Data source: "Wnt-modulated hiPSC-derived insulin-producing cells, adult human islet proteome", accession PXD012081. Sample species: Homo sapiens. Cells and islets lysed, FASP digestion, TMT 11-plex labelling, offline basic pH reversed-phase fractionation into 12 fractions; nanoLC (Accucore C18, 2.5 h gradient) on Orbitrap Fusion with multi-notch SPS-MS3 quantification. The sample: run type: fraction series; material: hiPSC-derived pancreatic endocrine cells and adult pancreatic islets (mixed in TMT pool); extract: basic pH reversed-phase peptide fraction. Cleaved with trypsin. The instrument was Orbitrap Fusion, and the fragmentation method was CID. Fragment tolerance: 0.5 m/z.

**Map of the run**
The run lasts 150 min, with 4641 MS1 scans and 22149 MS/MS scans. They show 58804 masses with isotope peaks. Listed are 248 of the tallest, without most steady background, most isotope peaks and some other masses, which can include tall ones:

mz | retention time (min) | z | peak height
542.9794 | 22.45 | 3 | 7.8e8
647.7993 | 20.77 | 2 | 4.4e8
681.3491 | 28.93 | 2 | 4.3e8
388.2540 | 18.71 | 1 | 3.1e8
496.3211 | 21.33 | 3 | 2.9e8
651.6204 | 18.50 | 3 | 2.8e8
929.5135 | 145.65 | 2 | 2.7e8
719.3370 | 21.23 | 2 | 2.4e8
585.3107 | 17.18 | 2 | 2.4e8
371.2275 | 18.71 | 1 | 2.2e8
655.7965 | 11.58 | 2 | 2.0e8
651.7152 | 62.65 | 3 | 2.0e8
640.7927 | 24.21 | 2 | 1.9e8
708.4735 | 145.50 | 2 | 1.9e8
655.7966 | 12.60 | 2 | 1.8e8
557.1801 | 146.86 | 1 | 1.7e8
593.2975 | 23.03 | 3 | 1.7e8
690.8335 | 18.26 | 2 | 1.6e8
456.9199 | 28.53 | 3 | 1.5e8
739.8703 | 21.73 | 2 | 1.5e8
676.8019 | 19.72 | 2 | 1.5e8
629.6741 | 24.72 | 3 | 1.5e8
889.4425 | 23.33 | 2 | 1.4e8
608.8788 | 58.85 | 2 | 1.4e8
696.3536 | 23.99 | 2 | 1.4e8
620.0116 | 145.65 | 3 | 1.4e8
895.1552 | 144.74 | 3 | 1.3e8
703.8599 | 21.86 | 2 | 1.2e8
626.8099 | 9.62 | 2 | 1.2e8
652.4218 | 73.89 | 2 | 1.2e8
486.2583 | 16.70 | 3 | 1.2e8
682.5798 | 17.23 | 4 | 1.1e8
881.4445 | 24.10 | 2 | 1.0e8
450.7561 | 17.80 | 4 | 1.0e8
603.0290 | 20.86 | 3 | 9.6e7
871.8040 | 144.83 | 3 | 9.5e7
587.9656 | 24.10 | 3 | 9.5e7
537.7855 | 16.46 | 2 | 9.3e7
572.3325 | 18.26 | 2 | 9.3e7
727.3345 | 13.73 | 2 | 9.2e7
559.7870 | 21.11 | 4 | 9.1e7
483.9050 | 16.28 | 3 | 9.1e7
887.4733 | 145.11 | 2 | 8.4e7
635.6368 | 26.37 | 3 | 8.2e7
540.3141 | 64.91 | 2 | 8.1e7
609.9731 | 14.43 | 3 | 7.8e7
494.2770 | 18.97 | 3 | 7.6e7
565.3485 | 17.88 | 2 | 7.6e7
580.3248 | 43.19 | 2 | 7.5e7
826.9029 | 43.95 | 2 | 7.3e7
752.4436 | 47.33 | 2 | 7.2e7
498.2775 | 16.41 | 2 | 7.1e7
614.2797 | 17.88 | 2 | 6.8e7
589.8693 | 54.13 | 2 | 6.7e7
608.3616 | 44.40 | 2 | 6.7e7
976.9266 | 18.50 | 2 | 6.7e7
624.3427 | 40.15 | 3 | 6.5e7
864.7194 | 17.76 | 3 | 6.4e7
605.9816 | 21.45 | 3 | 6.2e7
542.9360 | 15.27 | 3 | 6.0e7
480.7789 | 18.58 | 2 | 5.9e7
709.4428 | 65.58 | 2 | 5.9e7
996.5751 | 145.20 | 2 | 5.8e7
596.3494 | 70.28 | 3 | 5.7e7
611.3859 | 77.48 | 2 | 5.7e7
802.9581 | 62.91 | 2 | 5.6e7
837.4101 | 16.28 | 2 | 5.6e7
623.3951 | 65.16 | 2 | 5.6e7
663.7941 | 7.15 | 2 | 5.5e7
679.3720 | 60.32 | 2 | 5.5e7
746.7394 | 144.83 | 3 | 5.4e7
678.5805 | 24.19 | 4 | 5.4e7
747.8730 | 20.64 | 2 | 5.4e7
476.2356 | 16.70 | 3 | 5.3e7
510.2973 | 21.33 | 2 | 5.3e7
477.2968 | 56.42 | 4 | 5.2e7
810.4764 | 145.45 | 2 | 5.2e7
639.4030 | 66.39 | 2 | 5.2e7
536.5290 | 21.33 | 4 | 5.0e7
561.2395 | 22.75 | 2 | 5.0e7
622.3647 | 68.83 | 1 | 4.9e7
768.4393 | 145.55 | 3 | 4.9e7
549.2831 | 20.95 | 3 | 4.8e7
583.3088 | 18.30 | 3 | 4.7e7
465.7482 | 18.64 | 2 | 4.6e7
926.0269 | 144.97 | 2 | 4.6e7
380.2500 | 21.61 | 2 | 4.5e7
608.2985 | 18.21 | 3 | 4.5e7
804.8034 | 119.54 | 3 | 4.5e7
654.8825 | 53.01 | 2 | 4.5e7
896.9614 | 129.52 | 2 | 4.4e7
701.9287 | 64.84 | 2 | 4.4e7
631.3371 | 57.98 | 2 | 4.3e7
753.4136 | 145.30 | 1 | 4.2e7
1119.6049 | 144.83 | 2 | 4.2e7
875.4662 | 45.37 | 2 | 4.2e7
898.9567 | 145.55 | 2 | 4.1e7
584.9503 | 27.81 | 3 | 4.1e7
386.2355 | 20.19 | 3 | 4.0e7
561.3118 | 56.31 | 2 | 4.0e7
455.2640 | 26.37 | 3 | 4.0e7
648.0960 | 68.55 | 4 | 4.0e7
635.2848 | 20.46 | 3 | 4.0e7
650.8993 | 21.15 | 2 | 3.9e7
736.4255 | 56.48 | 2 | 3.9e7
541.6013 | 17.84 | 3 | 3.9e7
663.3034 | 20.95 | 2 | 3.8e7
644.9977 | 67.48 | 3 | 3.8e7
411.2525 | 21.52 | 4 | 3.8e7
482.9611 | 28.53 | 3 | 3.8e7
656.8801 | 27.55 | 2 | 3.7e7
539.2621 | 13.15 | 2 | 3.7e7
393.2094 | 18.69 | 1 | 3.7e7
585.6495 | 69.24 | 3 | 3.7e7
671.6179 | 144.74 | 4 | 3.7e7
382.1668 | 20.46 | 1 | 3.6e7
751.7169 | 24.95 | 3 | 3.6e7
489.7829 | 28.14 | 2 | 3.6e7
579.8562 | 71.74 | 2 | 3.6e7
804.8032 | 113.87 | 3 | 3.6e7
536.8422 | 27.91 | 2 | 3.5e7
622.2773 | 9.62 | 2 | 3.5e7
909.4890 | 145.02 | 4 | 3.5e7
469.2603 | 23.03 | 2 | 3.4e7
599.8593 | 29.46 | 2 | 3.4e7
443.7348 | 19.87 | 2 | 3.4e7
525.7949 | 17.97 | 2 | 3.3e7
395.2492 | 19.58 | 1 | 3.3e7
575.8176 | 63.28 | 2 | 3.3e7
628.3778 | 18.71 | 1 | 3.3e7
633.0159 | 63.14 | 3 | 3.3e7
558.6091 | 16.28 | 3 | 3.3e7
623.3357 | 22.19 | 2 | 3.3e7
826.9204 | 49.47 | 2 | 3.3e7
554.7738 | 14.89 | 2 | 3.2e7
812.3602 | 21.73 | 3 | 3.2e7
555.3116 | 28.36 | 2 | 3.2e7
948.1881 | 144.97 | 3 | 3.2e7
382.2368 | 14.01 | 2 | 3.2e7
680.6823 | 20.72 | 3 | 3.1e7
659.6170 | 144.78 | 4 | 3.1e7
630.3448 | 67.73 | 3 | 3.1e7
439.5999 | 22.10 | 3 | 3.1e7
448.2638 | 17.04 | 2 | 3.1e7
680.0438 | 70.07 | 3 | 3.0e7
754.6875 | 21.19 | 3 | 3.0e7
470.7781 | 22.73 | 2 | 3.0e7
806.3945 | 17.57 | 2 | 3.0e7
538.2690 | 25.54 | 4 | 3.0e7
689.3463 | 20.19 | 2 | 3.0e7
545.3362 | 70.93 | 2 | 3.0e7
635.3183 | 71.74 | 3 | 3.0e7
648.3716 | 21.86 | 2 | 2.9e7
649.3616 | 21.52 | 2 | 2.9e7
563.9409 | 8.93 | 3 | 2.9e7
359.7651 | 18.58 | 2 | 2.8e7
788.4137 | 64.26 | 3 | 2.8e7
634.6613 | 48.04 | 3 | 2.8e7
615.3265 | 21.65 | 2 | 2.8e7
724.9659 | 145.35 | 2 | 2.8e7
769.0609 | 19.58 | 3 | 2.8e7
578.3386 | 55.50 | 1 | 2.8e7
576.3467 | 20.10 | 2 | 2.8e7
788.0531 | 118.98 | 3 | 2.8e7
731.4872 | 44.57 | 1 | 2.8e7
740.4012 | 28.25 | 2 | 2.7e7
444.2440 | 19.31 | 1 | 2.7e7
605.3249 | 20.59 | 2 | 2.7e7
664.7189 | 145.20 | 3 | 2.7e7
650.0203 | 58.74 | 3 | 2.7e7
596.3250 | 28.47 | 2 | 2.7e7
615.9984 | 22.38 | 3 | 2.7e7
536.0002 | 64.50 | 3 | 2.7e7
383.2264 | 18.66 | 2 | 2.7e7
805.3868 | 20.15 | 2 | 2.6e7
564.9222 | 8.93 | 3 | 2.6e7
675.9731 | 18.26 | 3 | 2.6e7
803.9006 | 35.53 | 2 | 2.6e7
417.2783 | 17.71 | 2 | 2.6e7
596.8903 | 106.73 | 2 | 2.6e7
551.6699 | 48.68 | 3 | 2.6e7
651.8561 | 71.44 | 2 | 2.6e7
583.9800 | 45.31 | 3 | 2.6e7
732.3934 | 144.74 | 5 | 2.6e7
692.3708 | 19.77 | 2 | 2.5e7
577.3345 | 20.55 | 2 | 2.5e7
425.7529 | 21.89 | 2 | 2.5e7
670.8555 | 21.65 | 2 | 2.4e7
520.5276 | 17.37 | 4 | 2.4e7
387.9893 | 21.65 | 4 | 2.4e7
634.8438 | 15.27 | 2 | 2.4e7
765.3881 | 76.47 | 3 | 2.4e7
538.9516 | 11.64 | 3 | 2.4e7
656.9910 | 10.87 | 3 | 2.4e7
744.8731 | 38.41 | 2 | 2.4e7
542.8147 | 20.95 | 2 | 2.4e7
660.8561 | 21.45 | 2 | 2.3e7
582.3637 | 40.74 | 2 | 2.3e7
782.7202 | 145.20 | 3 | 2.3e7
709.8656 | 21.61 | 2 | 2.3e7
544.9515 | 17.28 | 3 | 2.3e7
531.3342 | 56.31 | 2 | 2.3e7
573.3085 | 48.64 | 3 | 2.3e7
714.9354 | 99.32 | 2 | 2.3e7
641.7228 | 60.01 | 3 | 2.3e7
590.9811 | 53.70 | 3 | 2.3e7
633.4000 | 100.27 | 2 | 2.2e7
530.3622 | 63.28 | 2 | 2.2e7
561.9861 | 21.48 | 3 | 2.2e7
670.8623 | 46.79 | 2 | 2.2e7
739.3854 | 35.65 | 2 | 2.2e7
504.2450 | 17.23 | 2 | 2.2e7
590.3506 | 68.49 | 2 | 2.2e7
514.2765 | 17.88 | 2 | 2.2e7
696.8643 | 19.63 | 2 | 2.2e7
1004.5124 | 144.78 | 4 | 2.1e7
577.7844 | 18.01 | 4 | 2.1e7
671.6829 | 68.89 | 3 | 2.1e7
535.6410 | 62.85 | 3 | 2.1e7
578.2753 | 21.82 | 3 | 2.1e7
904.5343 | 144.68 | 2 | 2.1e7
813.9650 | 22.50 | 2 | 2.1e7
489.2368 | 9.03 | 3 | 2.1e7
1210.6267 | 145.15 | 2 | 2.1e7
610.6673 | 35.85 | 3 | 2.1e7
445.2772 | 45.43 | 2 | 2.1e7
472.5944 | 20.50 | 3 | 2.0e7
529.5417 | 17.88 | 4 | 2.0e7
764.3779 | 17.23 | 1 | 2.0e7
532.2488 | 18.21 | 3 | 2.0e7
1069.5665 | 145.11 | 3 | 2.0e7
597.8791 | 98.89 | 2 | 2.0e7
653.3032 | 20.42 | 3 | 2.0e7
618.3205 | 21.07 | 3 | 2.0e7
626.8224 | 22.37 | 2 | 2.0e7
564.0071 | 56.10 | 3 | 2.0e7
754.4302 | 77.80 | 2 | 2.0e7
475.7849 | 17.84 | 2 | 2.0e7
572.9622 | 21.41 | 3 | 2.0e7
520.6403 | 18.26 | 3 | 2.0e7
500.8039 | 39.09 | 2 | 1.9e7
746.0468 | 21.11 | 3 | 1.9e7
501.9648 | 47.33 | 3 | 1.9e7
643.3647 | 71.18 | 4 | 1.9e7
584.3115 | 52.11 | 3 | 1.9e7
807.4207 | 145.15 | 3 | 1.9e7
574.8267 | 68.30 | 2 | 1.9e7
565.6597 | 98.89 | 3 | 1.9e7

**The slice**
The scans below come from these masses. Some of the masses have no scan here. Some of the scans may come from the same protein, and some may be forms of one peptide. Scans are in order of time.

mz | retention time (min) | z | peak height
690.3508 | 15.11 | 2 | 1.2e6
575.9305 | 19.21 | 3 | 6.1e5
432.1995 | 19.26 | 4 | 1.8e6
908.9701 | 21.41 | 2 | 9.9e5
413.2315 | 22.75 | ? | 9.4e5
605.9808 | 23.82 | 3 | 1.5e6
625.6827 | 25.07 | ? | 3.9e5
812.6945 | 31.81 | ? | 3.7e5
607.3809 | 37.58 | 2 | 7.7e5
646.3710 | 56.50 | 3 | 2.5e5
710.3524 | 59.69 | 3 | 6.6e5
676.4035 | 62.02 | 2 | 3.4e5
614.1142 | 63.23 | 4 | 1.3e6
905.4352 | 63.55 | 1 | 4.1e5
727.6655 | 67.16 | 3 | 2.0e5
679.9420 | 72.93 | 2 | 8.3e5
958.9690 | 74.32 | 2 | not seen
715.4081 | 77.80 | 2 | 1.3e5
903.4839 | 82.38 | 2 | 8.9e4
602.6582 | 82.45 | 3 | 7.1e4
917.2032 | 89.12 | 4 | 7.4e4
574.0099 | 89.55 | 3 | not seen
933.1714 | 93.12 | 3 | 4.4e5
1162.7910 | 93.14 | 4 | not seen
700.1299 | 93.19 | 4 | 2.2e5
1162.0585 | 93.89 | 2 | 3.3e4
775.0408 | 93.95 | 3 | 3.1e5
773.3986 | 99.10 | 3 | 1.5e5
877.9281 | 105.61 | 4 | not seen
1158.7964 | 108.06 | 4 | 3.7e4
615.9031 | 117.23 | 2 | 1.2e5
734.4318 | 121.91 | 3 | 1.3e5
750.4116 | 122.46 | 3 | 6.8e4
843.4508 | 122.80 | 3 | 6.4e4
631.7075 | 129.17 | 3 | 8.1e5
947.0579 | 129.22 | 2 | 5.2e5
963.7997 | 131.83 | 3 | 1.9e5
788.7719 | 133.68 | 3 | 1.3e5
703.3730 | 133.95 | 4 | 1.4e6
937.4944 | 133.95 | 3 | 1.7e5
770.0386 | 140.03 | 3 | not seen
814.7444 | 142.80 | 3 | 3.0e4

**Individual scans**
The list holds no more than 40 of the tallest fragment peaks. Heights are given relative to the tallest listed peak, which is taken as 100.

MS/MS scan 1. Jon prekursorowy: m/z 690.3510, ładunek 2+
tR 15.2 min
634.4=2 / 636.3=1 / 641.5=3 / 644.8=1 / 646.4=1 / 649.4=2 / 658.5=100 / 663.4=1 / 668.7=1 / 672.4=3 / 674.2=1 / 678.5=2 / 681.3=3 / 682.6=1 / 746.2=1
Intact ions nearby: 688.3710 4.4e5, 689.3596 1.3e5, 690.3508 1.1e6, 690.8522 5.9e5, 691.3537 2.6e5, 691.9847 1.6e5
Interpretation: no peptide assigned

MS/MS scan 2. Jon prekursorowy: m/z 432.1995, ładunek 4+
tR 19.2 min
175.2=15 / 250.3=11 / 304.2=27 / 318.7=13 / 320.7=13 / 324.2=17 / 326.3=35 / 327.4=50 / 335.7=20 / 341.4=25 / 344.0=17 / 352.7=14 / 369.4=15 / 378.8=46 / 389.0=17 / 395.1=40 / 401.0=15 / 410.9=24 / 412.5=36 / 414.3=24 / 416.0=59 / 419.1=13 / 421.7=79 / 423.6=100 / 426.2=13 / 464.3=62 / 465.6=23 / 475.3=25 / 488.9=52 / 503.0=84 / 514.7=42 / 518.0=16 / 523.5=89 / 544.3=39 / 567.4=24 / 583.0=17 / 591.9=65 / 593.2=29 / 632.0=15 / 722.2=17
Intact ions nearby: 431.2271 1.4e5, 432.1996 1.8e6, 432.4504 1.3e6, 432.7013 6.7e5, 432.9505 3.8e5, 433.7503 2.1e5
Interpretation: [TMT6plex]-WQHWHEEC[Carbamidomethyl]ER, 0.99
Fragment matches: 523.5 y7++; 503.0 b5++; 591.9 y8++; 464.3 y3; 416.0 b1; 378.8 b6+++; 395.1 y8+++; 544.3 b2; 593.2 y4; 304.2 y2; 341.4 b3++; 567.4 b6++; 335.7 b5+++; 722.2 y5; 518.0 b9+++; 175.2 y1; 632.0 b7++

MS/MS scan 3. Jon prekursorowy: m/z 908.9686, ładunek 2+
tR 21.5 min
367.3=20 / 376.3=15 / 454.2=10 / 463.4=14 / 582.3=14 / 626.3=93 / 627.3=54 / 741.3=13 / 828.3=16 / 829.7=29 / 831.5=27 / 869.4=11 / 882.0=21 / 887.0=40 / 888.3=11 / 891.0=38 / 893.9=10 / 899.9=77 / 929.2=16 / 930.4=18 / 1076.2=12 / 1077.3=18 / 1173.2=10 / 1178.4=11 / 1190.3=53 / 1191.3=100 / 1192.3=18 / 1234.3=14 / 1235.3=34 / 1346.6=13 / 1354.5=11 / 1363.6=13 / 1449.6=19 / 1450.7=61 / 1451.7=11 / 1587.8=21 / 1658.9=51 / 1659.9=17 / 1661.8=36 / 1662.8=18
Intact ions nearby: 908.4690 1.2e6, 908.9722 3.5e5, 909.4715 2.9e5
Interpretation: [TMT6plex]-HSQGTFTSDYSK[TMT6plex] with an M+1 precursor, 0.98
Fragment matches: 626.3 y3; 899.9 precursor-H2O++; 1190.3 b9; 367.3 b1; 1449.6 y11; 929.2 y6; 828.3 y5; 376.3 y1; 582.3 b3; 1234.3 y9; 463.4 y2; 741.3 y4; 869.4 b6-H2O; 454.2 b2

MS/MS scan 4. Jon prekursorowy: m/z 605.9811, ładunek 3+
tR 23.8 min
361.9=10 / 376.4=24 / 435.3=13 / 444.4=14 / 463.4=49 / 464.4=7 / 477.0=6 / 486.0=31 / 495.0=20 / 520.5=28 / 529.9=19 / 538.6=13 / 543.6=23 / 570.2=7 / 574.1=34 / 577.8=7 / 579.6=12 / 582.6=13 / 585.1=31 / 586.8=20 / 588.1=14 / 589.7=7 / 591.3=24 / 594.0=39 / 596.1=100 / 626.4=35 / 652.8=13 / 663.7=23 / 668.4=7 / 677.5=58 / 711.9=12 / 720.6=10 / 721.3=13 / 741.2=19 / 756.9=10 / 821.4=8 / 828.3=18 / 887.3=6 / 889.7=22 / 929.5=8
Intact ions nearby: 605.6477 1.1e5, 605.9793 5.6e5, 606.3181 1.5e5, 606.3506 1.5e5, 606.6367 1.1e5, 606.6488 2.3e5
Interpretation: [TMT6plex]-HSQGTFTSDYSK[TMT6plex], 0.99
Fragment matches: 596.1 b9++; 677.5 b10++; 463.4 y2; 626.4 y3; 486.0 b7-H2O++; 376.4 y1; 586.8 b9-H2O++; 495.0 b7++; 741.2 y4; 828.3 y5; 444.4 b6++; 538.6 b8++; 721.3 b11++; 435.3 b6-H2O++; 711.9 b11-H2O++; 929.5 y6; 668.4 b10-H2O++; 589.7 y8++; 464.4 y2 13C

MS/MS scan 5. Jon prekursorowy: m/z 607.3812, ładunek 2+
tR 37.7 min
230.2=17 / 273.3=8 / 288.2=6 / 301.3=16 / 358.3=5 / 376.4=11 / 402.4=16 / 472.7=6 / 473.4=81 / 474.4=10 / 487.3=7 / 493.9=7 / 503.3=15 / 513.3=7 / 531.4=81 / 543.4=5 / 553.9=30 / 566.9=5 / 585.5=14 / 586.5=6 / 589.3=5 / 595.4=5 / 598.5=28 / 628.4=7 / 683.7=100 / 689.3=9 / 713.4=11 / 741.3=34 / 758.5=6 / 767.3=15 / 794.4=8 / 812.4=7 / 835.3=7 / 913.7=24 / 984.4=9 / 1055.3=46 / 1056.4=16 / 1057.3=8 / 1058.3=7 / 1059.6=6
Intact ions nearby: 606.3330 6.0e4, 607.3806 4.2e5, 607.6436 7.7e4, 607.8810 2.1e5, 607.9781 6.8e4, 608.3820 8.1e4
Interpretation: [TMT6plex]-ATEPLPK[TMT6plex], 0.99
Fragment matches: 683.7 y4; 531.4 b3; 473.4 y2; 598.5 precursor-H2O++; 913.7 y6; 301.3 b1; 402.4 b2; 503.3 a3; 376.4 y1; 474.4 y2 13C; 273.3 a1; 513.3 b3-H2O; 628.4 b4; 586.5 y3; 358.3 y1-H2O

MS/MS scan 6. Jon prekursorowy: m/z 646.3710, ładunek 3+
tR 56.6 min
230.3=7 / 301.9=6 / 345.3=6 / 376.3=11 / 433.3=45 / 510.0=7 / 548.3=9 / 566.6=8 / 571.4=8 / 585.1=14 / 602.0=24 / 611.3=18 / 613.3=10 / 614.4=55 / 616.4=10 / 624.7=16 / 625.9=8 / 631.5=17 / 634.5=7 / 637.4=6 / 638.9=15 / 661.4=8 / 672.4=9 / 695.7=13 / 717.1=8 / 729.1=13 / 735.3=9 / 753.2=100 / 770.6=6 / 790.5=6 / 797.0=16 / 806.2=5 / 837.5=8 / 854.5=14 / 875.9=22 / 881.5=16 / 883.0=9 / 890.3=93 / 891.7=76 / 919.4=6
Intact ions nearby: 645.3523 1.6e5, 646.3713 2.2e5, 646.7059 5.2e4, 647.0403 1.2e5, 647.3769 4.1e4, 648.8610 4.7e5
Interpretation: [TMT6plex]-DC[Carbamidomethyl]TEALK[TMT6plex]LDGK[TMT6plex], 0.99
Fragment matches: 753.2 b9++; 433.3 y2; 602.0 y7++; 797.0 y10++; 638.9 b7++; 695.7 b8++; 376.3 y1; 548.3 y3; 735.3 b4; 717.1 y9++; 566.6 y6++; 661.4 y4; 510.0 y5++; 919.4 b6; 345.3 b1; 806.2 b5

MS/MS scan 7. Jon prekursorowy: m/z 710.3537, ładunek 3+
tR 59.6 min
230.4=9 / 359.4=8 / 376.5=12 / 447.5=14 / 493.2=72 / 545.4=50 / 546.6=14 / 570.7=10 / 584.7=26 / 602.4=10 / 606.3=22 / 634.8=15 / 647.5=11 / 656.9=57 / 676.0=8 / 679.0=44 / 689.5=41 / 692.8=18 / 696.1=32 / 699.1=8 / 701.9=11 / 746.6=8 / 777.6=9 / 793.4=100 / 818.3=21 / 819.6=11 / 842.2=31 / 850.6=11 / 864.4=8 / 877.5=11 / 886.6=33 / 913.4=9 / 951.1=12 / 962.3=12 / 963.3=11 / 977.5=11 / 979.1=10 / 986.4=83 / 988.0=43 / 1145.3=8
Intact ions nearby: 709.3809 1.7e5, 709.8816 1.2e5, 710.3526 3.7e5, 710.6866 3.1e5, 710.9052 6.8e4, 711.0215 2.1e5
Interpretation: [TMT6plex]-EADGSETPEPFAAEAK[TMT6plex] and a sodium ion in place of a proton (+21.982 Da), position not fixed by the fragments, 0.90
Fragment matches: 793.4 y13++; 545.4 b3; 689.5 b5; 842.2 b14++; 584.7 b9++; 818.3 b6; 447.5 y2; 546.6 b3 13C; 376.5 y1; 647.5 y4; 850.6 y14++; 602.4 b4; 777.6 b13++

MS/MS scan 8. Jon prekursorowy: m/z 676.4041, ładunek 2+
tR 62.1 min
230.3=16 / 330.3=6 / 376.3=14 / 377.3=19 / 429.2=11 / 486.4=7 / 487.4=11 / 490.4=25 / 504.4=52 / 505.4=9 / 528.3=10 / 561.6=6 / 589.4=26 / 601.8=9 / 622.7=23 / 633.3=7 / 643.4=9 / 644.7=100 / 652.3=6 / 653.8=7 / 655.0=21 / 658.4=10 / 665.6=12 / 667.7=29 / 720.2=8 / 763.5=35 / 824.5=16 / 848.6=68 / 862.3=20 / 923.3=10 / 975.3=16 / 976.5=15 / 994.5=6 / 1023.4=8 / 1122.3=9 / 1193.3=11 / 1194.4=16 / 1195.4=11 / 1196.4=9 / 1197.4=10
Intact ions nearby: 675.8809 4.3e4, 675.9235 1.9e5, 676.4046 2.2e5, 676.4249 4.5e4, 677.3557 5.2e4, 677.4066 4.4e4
Interpretation: [TMT6plex]-FLVSGDQK[TMT6plex], 0.98
Fragment matches: 848.6 b6; 504.4 y2; 763.5 y5; 667.7 precursor-H2O++; 589.4 b3; 490.4 b2; 377.3 b1; 376.3 y1; 487.4 y2-NH3; 658.4 y4-H2O or b4-H2O; 505.4 y2 13C; 486.4 y2-H2O; 561.6 a3

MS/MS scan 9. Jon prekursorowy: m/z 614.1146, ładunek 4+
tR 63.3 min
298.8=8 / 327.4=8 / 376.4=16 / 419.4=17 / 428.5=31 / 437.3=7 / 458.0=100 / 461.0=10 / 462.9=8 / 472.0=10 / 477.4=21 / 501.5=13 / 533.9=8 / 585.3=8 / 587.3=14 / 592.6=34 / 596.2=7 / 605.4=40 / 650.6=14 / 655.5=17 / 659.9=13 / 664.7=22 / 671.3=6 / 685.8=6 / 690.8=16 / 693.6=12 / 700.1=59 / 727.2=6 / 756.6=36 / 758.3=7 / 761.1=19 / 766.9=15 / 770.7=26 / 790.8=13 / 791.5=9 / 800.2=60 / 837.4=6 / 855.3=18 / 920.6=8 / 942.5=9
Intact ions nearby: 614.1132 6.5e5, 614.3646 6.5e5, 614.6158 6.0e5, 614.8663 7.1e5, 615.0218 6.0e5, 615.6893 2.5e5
Interpretation: [TMT6plex]-VK[TMT6plex]LDSPAGTALSPSGHTK[TMT6plex], 0.99
Fragment matches: 458.0 b4++; 800.2 b12++; 700.1 b10++; 756.6 b11++; 428.5 y6++; 770.7 y14++; 664.7 b9++; 477.4 y2; 655.5 b9-H2O++; 376.4 y1; 659.9 b16+++; 501.5 b5++; 693.6 b17+++; 472.0 y7++; 942.5 y7; 920.6 b15++; 585.3 b7++; 758.3 y5; 727.2 y13++; 671.3 y4

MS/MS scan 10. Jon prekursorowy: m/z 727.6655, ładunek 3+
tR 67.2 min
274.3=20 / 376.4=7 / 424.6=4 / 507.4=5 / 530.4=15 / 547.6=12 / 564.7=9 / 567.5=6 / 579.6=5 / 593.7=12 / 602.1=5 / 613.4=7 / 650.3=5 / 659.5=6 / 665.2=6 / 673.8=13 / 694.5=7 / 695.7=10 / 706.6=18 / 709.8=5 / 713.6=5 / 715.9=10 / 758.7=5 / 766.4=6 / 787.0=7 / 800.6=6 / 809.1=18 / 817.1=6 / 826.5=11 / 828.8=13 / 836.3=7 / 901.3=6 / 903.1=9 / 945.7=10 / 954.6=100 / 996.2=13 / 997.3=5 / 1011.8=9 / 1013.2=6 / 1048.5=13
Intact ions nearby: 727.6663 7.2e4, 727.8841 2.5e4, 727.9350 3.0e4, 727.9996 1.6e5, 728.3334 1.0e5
Interpretation: [TMT6plex]-NAN[Deamidated]SLGGGFHC[Carbamidomethyl]WTC[Carbamidomethyl]DVR, 0.60 or [TMT6plex]-N[Deamidated]ANSLGGGFHC[Carbamidomethyl]WTC[Carbamidomethyl]DVR, 0.35
Fragment matches, taking the likeliest candidate: 954.6 b15++; 274.3 y2; 530.4 b3; 996.2 y7; 1048.5 b9; 593.7 b10++; 826.5 y14++; 945.7 b15-H2O++ or b15-NH3++; 836.3 y6; 613.4 y16+++; 766.4 b12++; 567.5 y8++; 901.3 b8; 650.3 y5; 997.3 y7 13C

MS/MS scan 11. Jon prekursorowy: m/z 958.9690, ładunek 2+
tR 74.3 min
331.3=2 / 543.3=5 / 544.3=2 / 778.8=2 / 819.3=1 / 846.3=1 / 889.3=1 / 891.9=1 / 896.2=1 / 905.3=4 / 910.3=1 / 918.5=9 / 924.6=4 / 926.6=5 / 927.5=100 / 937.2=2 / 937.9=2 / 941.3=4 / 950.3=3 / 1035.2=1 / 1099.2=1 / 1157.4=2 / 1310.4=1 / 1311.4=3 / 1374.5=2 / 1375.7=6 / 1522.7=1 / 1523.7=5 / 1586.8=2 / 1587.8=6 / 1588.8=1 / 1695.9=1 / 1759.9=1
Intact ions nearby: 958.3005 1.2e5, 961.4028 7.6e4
Interpretation: [TMT6plex]-TPDFESTGLYSAM[Oxidation]PR, 0.90
Fragment matches: 543.3 b3; 331.3 b1; 544.3 b3 13C

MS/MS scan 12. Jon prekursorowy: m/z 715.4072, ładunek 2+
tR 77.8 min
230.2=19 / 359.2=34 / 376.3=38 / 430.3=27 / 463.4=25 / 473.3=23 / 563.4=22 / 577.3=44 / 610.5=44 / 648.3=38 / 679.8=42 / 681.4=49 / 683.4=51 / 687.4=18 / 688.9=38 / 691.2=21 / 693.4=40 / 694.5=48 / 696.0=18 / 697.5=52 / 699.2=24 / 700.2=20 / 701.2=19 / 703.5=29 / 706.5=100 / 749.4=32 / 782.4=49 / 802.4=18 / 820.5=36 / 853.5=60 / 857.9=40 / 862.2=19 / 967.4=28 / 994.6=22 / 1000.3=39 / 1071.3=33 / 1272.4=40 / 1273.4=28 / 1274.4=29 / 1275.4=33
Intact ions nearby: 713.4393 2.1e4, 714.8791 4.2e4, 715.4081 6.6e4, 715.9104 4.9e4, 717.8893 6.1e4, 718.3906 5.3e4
Interpretation: [TMT6plex]-EAFATAFSK[TMT6plex], 0.99
Fragment matches: 706.5 precursor-H2O++; 853.5 y6; 782.4 y5; 681.4 y4; 577.3 b3; 610.5 y3; 1000.3 y7; 648.3 b4; 376.3 y1; 820.5 b6; 359.2 b1; 1071.3 y8; 749.4 b5; 967.4 b7; 430.3 b2; 463.4 y2; 802.4 b6-H2O

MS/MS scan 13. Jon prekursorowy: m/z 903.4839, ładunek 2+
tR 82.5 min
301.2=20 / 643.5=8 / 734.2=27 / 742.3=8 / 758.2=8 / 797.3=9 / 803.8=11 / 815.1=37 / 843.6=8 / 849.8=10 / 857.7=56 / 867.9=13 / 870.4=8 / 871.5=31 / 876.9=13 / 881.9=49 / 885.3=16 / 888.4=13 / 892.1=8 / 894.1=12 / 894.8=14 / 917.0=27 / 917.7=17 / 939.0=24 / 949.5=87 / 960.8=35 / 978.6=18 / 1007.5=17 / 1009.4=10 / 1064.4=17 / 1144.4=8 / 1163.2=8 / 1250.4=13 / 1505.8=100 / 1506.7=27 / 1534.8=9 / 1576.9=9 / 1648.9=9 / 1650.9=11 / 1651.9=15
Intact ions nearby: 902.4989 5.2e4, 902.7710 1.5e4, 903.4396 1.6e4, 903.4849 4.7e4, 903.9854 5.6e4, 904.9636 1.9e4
Interpretation: [TMT6plex]-APSASVDSSLYNLPR, 0.99
Fragment matches: 1505.8 y14; 949.5 y8; 857.7 b7; 1506.7 y14 13C; 301.2 b1; 1064.4 y9; 894.8 precursor-H2O++; 1250.4 y11; 1534.8 b13; 742.3 b6; 643.5 b5; 1144.4 b10

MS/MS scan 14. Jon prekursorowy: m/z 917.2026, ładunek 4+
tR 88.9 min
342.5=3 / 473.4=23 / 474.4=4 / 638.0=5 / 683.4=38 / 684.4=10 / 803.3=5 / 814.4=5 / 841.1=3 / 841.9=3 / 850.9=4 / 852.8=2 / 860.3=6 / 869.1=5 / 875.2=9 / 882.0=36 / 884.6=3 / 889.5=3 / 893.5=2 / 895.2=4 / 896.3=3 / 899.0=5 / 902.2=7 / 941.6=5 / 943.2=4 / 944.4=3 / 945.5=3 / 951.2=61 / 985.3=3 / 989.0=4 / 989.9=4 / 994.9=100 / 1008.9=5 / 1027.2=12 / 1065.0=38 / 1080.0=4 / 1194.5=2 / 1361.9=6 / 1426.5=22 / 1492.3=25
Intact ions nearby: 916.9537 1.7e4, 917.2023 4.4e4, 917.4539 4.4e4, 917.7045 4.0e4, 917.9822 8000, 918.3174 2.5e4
Interpretation: [TMT6plex]-RTREEEEDSTIEASDQVSDDTVEMPLPK[TMT6plex] with an M+1 precursor, 0.15 or [TMT6plex]-R[Deamidated]TREEEEDSTIEASDQVSDDTVEMPLPK[TMT6plex], 0.10 or [TMT6plex]-RTR[Deamidated]EEEEDSTIEASDQVSDDTVEMPLPK[TMT6plex], 0.05 or [TMT6plex]-RTREEEEDSTIEASDQ[Deamidated]VSDDTVEMPLPK[TMT6plex], 0.05
Fragment matches, taking the likeliest candidate: 994.9 b24+++; 951.2 b23+++; 683.4 y4; 1065.0 b26+++; 473.4 y2; 1426.5 b23++; 1027.2 b25+++; 684.4 y4 13C; 875.2 b21+++; 814.4 y5; 638.0 b8++; 474.4 y2 13C; 342.5 y4++; 945.5 y15++; 852.8 b12++

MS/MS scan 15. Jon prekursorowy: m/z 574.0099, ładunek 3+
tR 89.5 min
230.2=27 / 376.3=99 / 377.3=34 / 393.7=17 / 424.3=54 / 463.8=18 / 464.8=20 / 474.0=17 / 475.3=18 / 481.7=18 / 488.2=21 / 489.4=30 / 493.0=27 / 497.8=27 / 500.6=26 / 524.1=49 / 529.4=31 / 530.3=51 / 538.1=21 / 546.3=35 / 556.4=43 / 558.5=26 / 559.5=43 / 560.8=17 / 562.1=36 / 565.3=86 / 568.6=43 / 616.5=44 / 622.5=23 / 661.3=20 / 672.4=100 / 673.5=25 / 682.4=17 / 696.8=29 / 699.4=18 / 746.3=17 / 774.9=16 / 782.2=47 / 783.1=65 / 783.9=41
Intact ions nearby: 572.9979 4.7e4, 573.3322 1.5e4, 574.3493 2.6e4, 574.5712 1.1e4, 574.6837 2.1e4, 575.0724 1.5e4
Interpretation: [TMT6plex]-LDLTNC[Carbamidomethyl]TAILK[TMT6plex], 0.98
Fragment matches: 672.4 b4; 376.3 y1; 616.5 b9++; 377.3 y1 13C; 489.4 y2; 464.8 b6-H2O++; 393.7 b5++; 474.0 b6++

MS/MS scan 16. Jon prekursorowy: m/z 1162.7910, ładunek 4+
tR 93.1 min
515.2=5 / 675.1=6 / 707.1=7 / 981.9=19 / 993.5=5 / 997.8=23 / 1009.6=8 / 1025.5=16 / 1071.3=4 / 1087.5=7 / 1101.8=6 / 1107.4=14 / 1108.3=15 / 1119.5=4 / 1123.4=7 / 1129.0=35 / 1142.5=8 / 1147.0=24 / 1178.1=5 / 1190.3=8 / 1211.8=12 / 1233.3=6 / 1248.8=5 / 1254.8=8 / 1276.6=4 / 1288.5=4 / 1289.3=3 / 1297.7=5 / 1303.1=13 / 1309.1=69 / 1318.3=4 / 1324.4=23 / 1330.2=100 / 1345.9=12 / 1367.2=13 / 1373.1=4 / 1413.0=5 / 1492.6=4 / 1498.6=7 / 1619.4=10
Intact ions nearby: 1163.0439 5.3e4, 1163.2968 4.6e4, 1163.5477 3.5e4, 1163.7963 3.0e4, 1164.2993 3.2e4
Interpretation: [Acetyl]-METEQPEETFPNTETNGEFGK[TMT6plex]RPAEDM[Oxidation]EEEQAFK[TMT6plex]R, 0.65 or [Acetyl]-M[Oxidation]ETEQPEETFPNTETNGEFGK[TMT6plex]RPAEDMEEEQAFK[TMT6plex]R, 0.25
Fragment matches, taking the likeliest candidate: 1330.2 y30+++; 1129.0 y25+++; 1147.0 b20-H2O++; 981.9 y21+++; 1211.8 y27+++; 1254.8 y28+++; 707.1 y9++; 1297.7 y29+++; 1178.1 y26+++; 1492.6 y34+++; 1119.5 y7-NH3

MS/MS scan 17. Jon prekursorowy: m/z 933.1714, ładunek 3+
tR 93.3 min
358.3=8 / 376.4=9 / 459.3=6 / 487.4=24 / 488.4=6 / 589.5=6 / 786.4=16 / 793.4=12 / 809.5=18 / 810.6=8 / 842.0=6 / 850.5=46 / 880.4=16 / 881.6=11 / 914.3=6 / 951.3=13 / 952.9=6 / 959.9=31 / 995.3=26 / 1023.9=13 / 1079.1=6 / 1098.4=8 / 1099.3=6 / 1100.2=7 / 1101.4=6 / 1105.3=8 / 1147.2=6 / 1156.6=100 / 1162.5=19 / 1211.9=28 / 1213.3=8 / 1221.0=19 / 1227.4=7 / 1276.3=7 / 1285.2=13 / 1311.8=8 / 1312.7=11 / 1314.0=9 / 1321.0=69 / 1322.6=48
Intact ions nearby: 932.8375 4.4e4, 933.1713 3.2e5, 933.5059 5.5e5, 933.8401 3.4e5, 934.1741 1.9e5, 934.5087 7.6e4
Interpretation: [TMT6plex]-QEPGSNEEIK[TMT6plex]EFAAGYNVK[TMT6plex], 0.99
Fragment matches: 1156.6 y17++; 850.5 b11++; 959.9 b13++; 1211.9 b18++ or y18-H2O++; 995.3 b14++; 487.4 b2; 1162.5 b17++; 1221.0 y18++; 809.5 y5; 786.4 b10++; 880.4 y6; 1023.9 b15++; 951.3 y7; 793.4 y10++; 881.6 y6 13C; 376.4 y1; 1098.4 y8 or y16-H2O++; 1213.3 b9; 1105.3 b16++; 810.6 y5 13C; 1079.1 y15++; 914.3 y12++; 589.5 y3; 1147.2 y17-H2O++; 488.4 b2 13C; 459.3 a2

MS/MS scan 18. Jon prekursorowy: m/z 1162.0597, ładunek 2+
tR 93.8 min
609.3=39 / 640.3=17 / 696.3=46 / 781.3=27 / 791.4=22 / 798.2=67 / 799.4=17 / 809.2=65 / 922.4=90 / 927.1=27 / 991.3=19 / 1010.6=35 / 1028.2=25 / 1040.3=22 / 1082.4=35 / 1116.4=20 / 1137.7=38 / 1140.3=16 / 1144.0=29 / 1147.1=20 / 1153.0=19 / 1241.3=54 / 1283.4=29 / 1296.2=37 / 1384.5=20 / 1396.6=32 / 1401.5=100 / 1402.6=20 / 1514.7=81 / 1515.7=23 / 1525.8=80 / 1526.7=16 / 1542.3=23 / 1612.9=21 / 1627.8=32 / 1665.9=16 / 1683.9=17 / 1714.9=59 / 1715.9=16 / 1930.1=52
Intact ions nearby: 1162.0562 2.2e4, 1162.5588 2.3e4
Interpretation: [TMT6plex]-YSESLLC[Carbamidomethyl]SNLESATYSNR, 0.99
Fragment matches: 1401.5 y12; 922.4 b6; 1514.7 y13; 1525.8 b11; 798.2 y7; 809.2 b5; 1714.9 y15; 1241.3 y11; 696.3 b4; 609.3 b3; 1082.4 b7; 1396.6 b10; 1627.8 y14; 1283.4 b9; 781.3 a5 or y7-NH3; 927.1 y8; 1515.7 y13 13C; 791.4 b5-H2O; 1040.3 y9; 1612.9 b12; 1384.5 y12-NH3; 1402.6 y12 13C; 1153.0 precursor-H2O++; 640.3 y5; 1683.9 b13; 799.4 y7 13C; 1526.7 b11 13C; 1665.9 b13-H2O; 1715.9 y15 13C

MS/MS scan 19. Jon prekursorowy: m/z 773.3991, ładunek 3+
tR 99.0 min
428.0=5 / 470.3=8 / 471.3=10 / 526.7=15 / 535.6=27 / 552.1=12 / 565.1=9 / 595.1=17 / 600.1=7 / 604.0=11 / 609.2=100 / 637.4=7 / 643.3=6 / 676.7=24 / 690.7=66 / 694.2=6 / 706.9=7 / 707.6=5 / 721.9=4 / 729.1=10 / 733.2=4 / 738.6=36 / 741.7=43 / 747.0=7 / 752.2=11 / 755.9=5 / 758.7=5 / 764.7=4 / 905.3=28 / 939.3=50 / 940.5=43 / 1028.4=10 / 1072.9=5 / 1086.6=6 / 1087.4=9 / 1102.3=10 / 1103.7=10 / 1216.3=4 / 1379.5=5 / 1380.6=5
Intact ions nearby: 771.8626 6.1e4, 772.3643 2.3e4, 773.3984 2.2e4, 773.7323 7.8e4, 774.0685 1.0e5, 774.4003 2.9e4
Interpretation: [TMT6plex]-HVQMESQFYPTPNEIIR, 0.99
Fragment matches: 609.2 b8++; 690.7 b9++; 939.3 y8; 738.6 b10++; 535.6 b7++; 552.1 y9++; 1102.3 y9; 471.3 b6++; 470.3 y8++; 1380.6 b9 13C; 1379.5 b9; 733.2 y12++; 1216.3 b8

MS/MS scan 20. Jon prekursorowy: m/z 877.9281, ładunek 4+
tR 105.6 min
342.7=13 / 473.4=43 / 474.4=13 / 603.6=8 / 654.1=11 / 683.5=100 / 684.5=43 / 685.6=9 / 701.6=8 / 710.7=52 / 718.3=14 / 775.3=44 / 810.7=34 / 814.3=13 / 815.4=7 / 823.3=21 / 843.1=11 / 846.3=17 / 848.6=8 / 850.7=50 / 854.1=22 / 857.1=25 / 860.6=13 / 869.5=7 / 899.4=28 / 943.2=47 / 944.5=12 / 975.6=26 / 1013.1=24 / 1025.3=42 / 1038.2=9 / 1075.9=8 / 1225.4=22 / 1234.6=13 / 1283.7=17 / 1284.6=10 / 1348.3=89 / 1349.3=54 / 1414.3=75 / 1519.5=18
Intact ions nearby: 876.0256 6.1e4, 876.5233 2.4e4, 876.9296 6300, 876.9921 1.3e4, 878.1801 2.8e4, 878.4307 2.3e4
Interpretation: [TMT6plex]-TREEEEDSTIEASDQVSDDTVEMPLPK[TMT6plex], 0.90
Fragment matches: 683.5 y4; 1348.3 b22++; 710.7 b10++; 943.2 y6; 775.3 b11++; 473.4 y2; 684.5 y4 13C; 1025.3 b16++; 810.7 b12++; 975.6 b15++; 854.1 b13++; 1225.4 b20-H2O++ or b20-NH3++; 1283.7 b21++; 814.3 y5; 474.4 y2 13C; 654.1 b9++; 603.6 b8++; 815.4 y5 13C

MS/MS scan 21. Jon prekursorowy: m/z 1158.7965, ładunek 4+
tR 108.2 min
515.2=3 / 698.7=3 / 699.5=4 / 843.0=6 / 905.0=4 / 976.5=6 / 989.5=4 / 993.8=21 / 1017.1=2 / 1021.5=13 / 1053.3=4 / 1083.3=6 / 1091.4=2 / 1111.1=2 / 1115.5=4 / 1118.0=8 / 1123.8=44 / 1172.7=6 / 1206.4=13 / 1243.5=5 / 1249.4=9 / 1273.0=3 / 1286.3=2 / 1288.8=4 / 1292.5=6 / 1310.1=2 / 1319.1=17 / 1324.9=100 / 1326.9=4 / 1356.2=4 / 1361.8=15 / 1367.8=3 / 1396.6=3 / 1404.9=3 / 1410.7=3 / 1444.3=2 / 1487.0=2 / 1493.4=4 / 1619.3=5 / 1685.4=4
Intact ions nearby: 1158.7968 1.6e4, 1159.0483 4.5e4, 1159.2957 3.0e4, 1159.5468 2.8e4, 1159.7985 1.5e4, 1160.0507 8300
Interpretation: [Acetyl]-METEQPEETFPNTETNGEFGK[TMT6plex]RPAEDMEEEQAFK[TMT6plex]R, 0.90
Fragment matches: 1324.9 y30+++; 1123.8 y25+++; 1206.4 y27+++; 1249.4 y28+++; 1172.7 y26+++; 843.0 y17+++; 1292.5 y29+++; 1053.3 y23+++; 1410.7 y32+++; 1396.6 y9; 1444.3 y33+++

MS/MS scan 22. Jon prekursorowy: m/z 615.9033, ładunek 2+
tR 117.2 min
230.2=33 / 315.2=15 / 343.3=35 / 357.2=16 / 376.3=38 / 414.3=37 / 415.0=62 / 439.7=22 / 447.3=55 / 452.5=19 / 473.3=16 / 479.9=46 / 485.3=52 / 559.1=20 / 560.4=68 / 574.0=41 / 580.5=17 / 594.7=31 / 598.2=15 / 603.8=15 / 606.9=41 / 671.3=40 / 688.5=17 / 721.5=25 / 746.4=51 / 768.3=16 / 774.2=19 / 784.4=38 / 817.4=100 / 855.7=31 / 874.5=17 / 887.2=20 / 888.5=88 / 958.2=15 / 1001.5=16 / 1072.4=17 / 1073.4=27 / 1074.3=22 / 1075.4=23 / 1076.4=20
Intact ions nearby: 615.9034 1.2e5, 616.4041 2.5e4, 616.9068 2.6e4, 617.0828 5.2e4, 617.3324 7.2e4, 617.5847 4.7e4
Interpretation: [TMT6plex]-LAAWLAK[TMT6plex], 0.99
Fragment matches: 817.4 y5; 888.5 y6; 560.4 y3; 447.3 y2; 485.3 b3; 746.4 y4; 606.9 precursor-H2O++; 671.3 b4; 376.3 y1; 784.4 b5; 414.3 b2; 343.3 b1; 855.7 b6; 315.2 a1

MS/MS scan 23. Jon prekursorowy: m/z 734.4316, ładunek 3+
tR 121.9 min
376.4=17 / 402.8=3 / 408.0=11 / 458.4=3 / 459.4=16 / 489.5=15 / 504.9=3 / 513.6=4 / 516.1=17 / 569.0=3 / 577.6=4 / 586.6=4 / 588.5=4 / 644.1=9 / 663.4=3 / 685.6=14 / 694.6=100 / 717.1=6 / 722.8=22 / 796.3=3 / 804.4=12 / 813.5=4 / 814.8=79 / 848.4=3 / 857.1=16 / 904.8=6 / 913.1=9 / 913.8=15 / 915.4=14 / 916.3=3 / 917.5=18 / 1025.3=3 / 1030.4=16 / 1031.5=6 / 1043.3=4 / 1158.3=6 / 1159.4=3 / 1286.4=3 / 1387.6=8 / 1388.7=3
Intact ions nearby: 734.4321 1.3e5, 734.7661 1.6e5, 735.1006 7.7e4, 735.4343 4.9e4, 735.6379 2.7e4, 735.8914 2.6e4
Interpretation: [TMT6plex]-DTTSAVLIQQTPEVIK[TMT6plex], 0.99
Fragment matches: 694.6 b11++; 814.8 y5; 917.5 b7; 376.4 y1; 516.1 b8++; 1030.4 b8; 857.1 b14++; 459.4 b7++; 489.5 y2; 913.8 b15++; 915.4 y6; 685.6 b11-H2O++; 804.4 b6; 408.0 y5++; 644.1 b10++; 1387.6 b11; 1031.5 b8 13C; 588.5 y3; 586.6 y8++; 916.3 y6 13C; 1388.7 b11 13C; 458.4 y6++

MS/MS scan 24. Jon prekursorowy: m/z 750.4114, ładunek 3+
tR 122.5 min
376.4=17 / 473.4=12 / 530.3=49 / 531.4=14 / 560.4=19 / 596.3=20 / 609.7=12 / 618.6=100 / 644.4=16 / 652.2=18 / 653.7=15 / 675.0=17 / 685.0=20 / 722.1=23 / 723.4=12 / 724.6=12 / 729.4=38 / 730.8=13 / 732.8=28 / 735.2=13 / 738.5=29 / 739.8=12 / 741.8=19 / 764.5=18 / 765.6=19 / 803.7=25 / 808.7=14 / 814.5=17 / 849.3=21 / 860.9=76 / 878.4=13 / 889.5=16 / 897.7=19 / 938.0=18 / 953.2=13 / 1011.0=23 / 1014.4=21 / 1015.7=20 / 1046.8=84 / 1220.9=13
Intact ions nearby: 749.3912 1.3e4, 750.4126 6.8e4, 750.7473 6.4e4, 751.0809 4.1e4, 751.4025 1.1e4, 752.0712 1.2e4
Interpretation: [TMT6plex]-TEFDRELDLGSLNPGK[TMT6plex], 0.99
Fragment matches: 618.6 b8++; 860.9 b13++; 530.3 y3; 803.7 b12++; 722.1 b4; 1014.4 y8; 764.5 y12++; 376.4 y1; 675.0 b9++; 644.4 y4; 531.4 y3 13C; 878.4 b5

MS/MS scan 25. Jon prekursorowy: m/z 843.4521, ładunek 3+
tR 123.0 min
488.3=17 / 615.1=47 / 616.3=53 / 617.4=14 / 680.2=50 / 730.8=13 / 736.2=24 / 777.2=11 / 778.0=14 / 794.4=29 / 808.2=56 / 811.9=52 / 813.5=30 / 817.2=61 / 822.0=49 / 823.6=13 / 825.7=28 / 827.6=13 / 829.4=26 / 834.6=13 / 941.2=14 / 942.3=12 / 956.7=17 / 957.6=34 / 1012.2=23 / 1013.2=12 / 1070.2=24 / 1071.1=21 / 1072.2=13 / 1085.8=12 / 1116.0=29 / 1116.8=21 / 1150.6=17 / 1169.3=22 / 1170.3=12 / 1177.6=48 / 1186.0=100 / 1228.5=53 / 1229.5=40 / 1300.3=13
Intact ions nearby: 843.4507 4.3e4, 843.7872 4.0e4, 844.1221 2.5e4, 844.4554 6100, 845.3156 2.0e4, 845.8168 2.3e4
Interpretation: [TMT6plex]-EEQPVEEVMPVLEEK[TMT6plex]ER, 0.99
Fragment matches: 1228.5 y8; 616.3 b3; 680.2 y9++; 1177.6 b16++; 615.1 y8++; 1229.5 y8 13C; 794.4 y11++; 1070.2 b7; 1169.3 b8; 1071.1 b7 13C; 956.7 y14++; 617.4 b3 13C; 941.2 b6; 1300.3 b9; 1085.8 y16++; 1170.3 b8 13C

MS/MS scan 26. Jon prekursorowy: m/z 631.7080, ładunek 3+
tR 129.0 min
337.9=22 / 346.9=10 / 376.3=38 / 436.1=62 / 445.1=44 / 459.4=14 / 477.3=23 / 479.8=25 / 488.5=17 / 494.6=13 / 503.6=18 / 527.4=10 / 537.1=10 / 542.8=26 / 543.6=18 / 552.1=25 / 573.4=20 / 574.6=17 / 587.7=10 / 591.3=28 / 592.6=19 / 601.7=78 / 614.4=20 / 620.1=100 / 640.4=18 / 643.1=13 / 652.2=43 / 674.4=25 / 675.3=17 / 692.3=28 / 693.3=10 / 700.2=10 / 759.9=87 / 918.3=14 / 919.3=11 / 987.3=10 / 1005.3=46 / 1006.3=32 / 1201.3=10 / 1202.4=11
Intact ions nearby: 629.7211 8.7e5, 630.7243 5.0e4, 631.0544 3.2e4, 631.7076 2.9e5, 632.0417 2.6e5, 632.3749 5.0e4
Interpretation: [TMT6plex]-IAIIYDSPVTNTK[TMT6plex], 0.99
Fragment matches: 759.9 b12++; 601.7 b9++; 445.1 y6++; 652.2 b10++; 376.3 y1; 692.3 y4; 591.3 y3; 542.8 b8-H2O++; 552.1 b8++; 674.4 y4-H2O; 477.3 y2; 573.4 y3-H2O; 592.6 b9-H2O++; 503.6 b7++; 640.4 b4; 488.5 y7++; 643.1 b10-H2O++; 693.3 y4 13C; 346.9 y4++; 527.4 b3

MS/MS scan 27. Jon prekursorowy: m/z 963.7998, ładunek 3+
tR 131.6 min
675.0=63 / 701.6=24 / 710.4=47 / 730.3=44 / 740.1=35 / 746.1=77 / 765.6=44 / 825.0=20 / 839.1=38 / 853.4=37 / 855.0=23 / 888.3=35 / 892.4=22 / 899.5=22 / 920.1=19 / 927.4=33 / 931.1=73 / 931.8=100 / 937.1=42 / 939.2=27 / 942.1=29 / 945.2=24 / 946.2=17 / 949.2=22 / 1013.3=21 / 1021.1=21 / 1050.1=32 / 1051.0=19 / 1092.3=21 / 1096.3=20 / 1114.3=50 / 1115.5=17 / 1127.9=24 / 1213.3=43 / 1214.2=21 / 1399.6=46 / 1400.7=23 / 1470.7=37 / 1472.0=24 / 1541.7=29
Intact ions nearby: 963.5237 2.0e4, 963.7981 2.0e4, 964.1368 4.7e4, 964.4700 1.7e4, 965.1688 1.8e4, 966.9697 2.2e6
Interpretation: [TMT6plex]-DAPNLIC[Carbamidomethyl]TPHAAWYSEQASIEMR, 0.99
Fragment matches: 746.1 b12++; 675.0 b10++; 1114.3 b8; 710.4 b11++; 1399.6 y11; 1213.3 y10; 839.1 b13++; 1470.7 y12; 853.4 b6; 888.3 y15++; 740.1 b5; 1050.1 y9; 1541.7 y13; 939.2 y16++; 701.6 b11-H2O++ or b11-NH3++; 1127.9 b18++; 945.2 y8-H2O; 1400.7 y11 13C; 1013.3 b7; 1092.3 b17++; 1214.2 y10 13C; 1096.3 b8-H2O; 920.1 b14++; 1051.0 y9 13C; 946.2 y8-H2O 13C

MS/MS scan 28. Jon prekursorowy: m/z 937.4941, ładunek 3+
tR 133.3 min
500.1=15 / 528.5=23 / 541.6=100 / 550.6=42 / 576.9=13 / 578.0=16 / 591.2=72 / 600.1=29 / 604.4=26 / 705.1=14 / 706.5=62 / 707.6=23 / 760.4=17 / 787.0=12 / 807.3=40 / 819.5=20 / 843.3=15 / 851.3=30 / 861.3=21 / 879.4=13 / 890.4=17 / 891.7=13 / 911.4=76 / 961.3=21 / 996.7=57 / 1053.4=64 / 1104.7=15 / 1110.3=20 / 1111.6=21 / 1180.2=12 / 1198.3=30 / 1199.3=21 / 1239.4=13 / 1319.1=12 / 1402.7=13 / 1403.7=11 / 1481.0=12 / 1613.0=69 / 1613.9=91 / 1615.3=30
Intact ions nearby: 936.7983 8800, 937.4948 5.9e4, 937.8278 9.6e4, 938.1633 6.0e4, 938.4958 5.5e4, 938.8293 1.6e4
Interpretation: [TMT6plex]-DSGDGVTHTVPIYEGYALPHAILR, 0.99
Fragment matches: 1613.0 y14; 1053.4 y9 or b18++; 706.5 y6; 996.7 b17++; 550.6 b9++; 807.3 y14++; 1198.3 b10; 851.3 b14++; 600.1 b10++; 604.4 b4; 707.6 y6 13C; 961.3 b16++; 1199.3 b10 13C; 861.3 b7; 819.5 y7; 760.4 b6; 890.4 y8; 843.3 b7-H2O; 500.1 b8++ or y13-H2O+++; 705.1 b12++; 1239.4 y11; 1402.7 y12; 879.4 b15++; 1319.1 b23++; 1403.7 y12 13C

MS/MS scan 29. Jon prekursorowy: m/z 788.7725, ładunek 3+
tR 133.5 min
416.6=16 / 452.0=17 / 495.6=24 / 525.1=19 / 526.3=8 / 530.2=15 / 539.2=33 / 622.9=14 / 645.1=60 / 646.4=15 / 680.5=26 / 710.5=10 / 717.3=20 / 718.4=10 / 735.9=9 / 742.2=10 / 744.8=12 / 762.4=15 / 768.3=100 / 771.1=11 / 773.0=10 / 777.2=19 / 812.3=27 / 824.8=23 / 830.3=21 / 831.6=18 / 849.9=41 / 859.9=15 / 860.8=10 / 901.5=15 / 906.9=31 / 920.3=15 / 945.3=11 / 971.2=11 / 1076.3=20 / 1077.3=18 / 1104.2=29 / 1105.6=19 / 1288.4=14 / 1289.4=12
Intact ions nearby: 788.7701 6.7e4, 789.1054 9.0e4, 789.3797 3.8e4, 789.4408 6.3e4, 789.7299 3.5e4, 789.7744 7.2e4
Interpretation: [TMT6plex]-K[TMT6plex]IMASSPDMDLATVSALR, 0.99
Fragment matches: 768.3 b10++; 645.1 y12++ or b8++; 539.2 y10++ or b6++; 812.3 y8-H2O; 830.3 y8; 717.3 y7; 452.0 b4++; 859.9 b12++; 646.4 y6; 901.5 b13-H2O++; 1288.4 y12 or b8; 945.3 y9; 710.5 b9++; 718.4 y7 13C

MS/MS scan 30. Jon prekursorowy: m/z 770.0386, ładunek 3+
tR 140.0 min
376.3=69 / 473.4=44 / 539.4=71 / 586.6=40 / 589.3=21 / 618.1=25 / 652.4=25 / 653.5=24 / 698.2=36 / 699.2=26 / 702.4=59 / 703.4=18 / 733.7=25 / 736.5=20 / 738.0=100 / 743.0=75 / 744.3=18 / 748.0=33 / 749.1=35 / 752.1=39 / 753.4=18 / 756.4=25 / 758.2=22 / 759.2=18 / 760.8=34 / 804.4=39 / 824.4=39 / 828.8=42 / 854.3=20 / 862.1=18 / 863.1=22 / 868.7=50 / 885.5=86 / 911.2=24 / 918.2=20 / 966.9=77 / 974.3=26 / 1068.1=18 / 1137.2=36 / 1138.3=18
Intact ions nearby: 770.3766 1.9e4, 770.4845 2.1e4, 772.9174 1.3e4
Interpretation: [TMT6plex]-DPFLC[Carbamidomethyl]C[Carbamidomethyl]DPYSGDLYK[TMT6plex], 0.99
Fragment matches: 885.5 b13++; 966.9 b14++; 743.0 b10++; 539.4 y2; 376.3 y1; 702.4 b4; 828.8 b12++; 586.6 y8++; 824.4 y5; 652.4 y3; 733.7 b10-H2O++; 618.1 b8++; 589.3 b3; 703.4 b4 13C

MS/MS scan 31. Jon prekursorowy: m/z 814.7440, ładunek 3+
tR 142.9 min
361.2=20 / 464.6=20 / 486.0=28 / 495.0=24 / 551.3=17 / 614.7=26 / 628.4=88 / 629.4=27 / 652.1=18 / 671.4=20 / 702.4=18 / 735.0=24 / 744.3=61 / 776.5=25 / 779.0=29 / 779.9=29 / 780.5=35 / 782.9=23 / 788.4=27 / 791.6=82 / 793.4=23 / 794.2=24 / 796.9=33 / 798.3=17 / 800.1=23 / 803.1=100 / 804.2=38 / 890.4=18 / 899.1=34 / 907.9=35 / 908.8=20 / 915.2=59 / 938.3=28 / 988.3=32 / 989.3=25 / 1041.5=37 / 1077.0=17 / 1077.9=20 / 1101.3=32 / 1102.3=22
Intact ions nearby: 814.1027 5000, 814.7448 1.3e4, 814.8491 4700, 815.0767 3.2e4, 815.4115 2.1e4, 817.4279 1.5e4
Interpretation: [TMT6plex]-D[Dehydrated]LYANTVLSGGTTM[Oxidation]YPGIADR, 0.35
Fragment matches: 628.4 y6; 791.6 y7; 1041.5 b18++; 907.9 b15++; 899.1 b15-H2O++; 988.3 b7; 938.3 y8; 788.4 b5; 629.4 y6 13C; 989.3 b7 13C; 361.2 y3; 671.4 y13++; 652.1 b11++; 702.4 b12++; 1077.0 b19++

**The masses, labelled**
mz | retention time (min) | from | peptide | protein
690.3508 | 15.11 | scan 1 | not assigned | -
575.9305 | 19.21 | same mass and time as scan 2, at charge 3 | [TMT6plex]-WQHWHEEC[Carbamidomethyl]ER | NUP85
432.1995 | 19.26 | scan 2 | [TMT6plex]-WQHWHEEC[Carbamidomethyl]ER | NUP85
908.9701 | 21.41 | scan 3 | [TMT6plex]-HSQGTFTSDYSK[TMT6plex] with an M+1 precursor | GCG
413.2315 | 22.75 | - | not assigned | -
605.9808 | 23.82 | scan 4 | [TMT6plex]-HSQGTFTSDYSK[TMT6plex] | GCG
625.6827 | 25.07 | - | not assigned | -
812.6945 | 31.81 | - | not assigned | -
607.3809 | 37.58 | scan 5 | [TMT6plex]-ATEPLPK[TMT6plex] | GATM
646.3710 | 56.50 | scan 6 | [TMT6plex]-DC[Carbamidomethyl]TEALK[TMT6plex]LDGK[TMT6plex] | TOMM34
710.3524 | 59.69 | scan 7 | [TMT6plex]-EADGSETPEPFAAEAK[TMT6plex], carrying a sodium ion in place of a proton (+21.982 Da) at an undetermined site | SND1
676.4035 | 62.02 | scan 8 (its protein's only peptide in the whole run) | [TMT6plex]-FLVSGDQK[TMT6plex] | SLC43A2 (rests on one peptide)
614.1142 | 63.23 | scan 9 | [TMT6plex]-VK[TMT6plex]LDSPAGTALSPSGHTK[TMT6plex] | PYCR1
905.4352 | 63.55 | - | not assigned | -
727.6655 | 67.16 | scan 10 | [TMT6plex]-NAN[Deamidated]SLGGGFHC[Carbamidomethyl]WTC[Carbamidomethyl]DVR (site uncertain) | GATM
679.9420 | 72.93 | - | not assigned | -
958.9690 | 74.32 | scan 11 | [TMT6plex]-TPDFESTGLYSAM[Oxidation]PR | GATM
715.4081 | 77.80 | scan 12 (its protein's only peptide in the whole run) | [TMT6plex]-EAFATAFSK[TMT6plex] | ZBED1 (rests on one peptide)
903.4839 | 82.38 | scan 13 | [TMT6plex]-APSASVDSSLYNLPR | GAB1
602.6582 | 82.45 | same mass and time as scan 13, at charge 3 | [TMT6plex]-APSASVDSSLYNLPR | GAB1
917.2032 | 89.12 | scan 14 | [TMT6plex]-RTREEEEDSTIEASDQVSDDTVEMPLPK[TMT6plex] with an M+1 precursor (only a guess) | TPR, if the peptide is right
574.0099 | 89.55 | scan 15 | [TMT6plex]-LDLTNC[Carbamidomethyl]TAILK[TMT6plex] | KBTBD6 (or a close relative)
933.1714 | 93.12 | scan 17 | [TMT6plex]-QEPGSNEEIK[TMT6plex]EFAAGYNVK[TMT6plex] | GPX4
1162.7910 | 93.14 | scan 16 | [Acetyl]-METEQPEETFPNTETNGEFGK[TMT6plex]RPAEDM[Oxidation]EEEQAFK[TMT6plex]R (site uncertain) | HNRNPK
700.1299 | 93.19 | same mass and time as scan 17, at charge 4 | [TMT6plex]-QEPGSNEEIK[TMT6plex]EFAAGYNVK[TMT6plex] | GPX4
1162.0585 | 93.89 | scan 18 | [TMT6plex]-YSESLLC[Carbamidomethyl]SNLESATYSNR | TOMM34
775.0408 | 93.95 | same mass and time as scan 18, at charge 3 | [TMT6plex]-YSESLLC[Carbamidomethyl]SNLESATYSNR | TOMM34
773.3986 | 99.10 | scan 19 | [TMT6plex]-HVQMESQFYPTPNEIIR | HKDC1
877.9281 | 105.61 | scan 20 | [TMT6plex]-TREEEEDSTIEASDQVSDDTVEMPLPK[TMT6plex] | TPR
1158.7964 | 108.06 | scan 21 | [Acetyl]-METEQPEETFPNTETNGEFGK[TMT6plex]RPAEDMEEEQAFK[TMT6plex]R | HNRNPK
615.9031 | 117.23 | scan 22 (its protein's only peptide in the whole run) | [TMT6plex]-LAAWLAK[TMT6plex] | CTSF (rests on one peptide)
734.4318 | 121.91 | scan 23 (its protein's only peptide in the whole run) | [TMT6plex]-DTTSAVLIQQTPEVIK[TMT6plex] | PPP2R3A (rests on one peptide)
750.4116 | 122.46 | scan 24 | [TMT6plex]-TEFDRELDLGSLNPGK[TMT6plex] | HKDC1
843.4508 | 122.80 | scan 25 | [TMT6plex]-EEQPVEEVMPVLEEK[TMT6plex]ER | SND1
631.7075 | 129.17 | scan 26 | [TMT6plex]-IAIIYDSPVTNTK[TMT6plex] | ACSS3
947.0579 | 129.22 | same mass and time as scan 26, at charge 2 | [TMT6plex]-IAIIYDSPVTNTK[TMT6plex] | ACSS3
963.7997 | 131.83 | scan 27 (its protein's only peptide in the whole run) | [TMT6plex]-DAPNLIC[Carbamidomethyl]TPHAAWYSEQASIEMR | CTBP1 (rests on one peptide)
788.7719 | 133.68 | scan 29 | [TMT6plex]-K[TMT6plex]IMASSPDMDLATVSALR | PYCR1
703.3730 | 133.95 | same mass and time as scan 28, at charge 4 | [TMT6plex]-DSGDGVTHTVPIYEGYALPHAILR | ACTB (or a close relative)
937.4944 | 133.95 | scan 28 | [TMT6plex]-DSGDGVTHTVPIYEGYALPHAILR | ACTB (or a close relative)
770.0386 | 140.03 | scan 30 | [TMT6plex]-DPFLC[Carbamidomethyl]C[Carbamidomethyl]DPYSGDLYK[TMT6plex] | KBTBD6
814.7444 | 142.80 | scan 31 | [TMT6plex]-D[Dehydrated]LYANTVLSGGTTM[Oxidation]YPGIADR (only a guess) | ACTB (or a close relative), if the peptide is right

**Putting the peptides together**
- Scans 5, 10 and 11: 3 peptides of Glycine amidinotransferase, mitochondrial (GATM, P50440). These scans cover residues 56-62, 155-169 and 397-413 of its 423 residues.
- Scans 6 and 18: 2 peptides of Mitochondrial import receptor subunit TOM34 (TOMM34, Q15785). These scans cover residues 216-233 and 249-259 of its 309 residues.
- Scans 7 and 25: 2 peptides of Staphylococcal nuclease domain-containing protein 1 (SND1, Q7KZF4). These scans cover residues 234-249 and 662-678 of its 910 residues.
- Scans 9 and 29: 2 peptides of Pyrroline-5-carboxylate reductase 1, mitochondrial (PYCR1, P32322). These scans cover residues 29-46 and 290-307 of its 319 residues.
- Scans 15 and 30: 2 peptides of Kelch repeat and BTB domain-containing protein 6 (KBTBD6, Q86V97). These scans cover residues 168-178 and 354-368 of its 674 residues. 1 of the peptides could also come from a close relative.
- Scans 19 and 24: 2 peptides of Hexokinase HKDC1 (HKDC1, Q2TB90). These scans cover residues 104-120 and 275-290 of its 917 residues.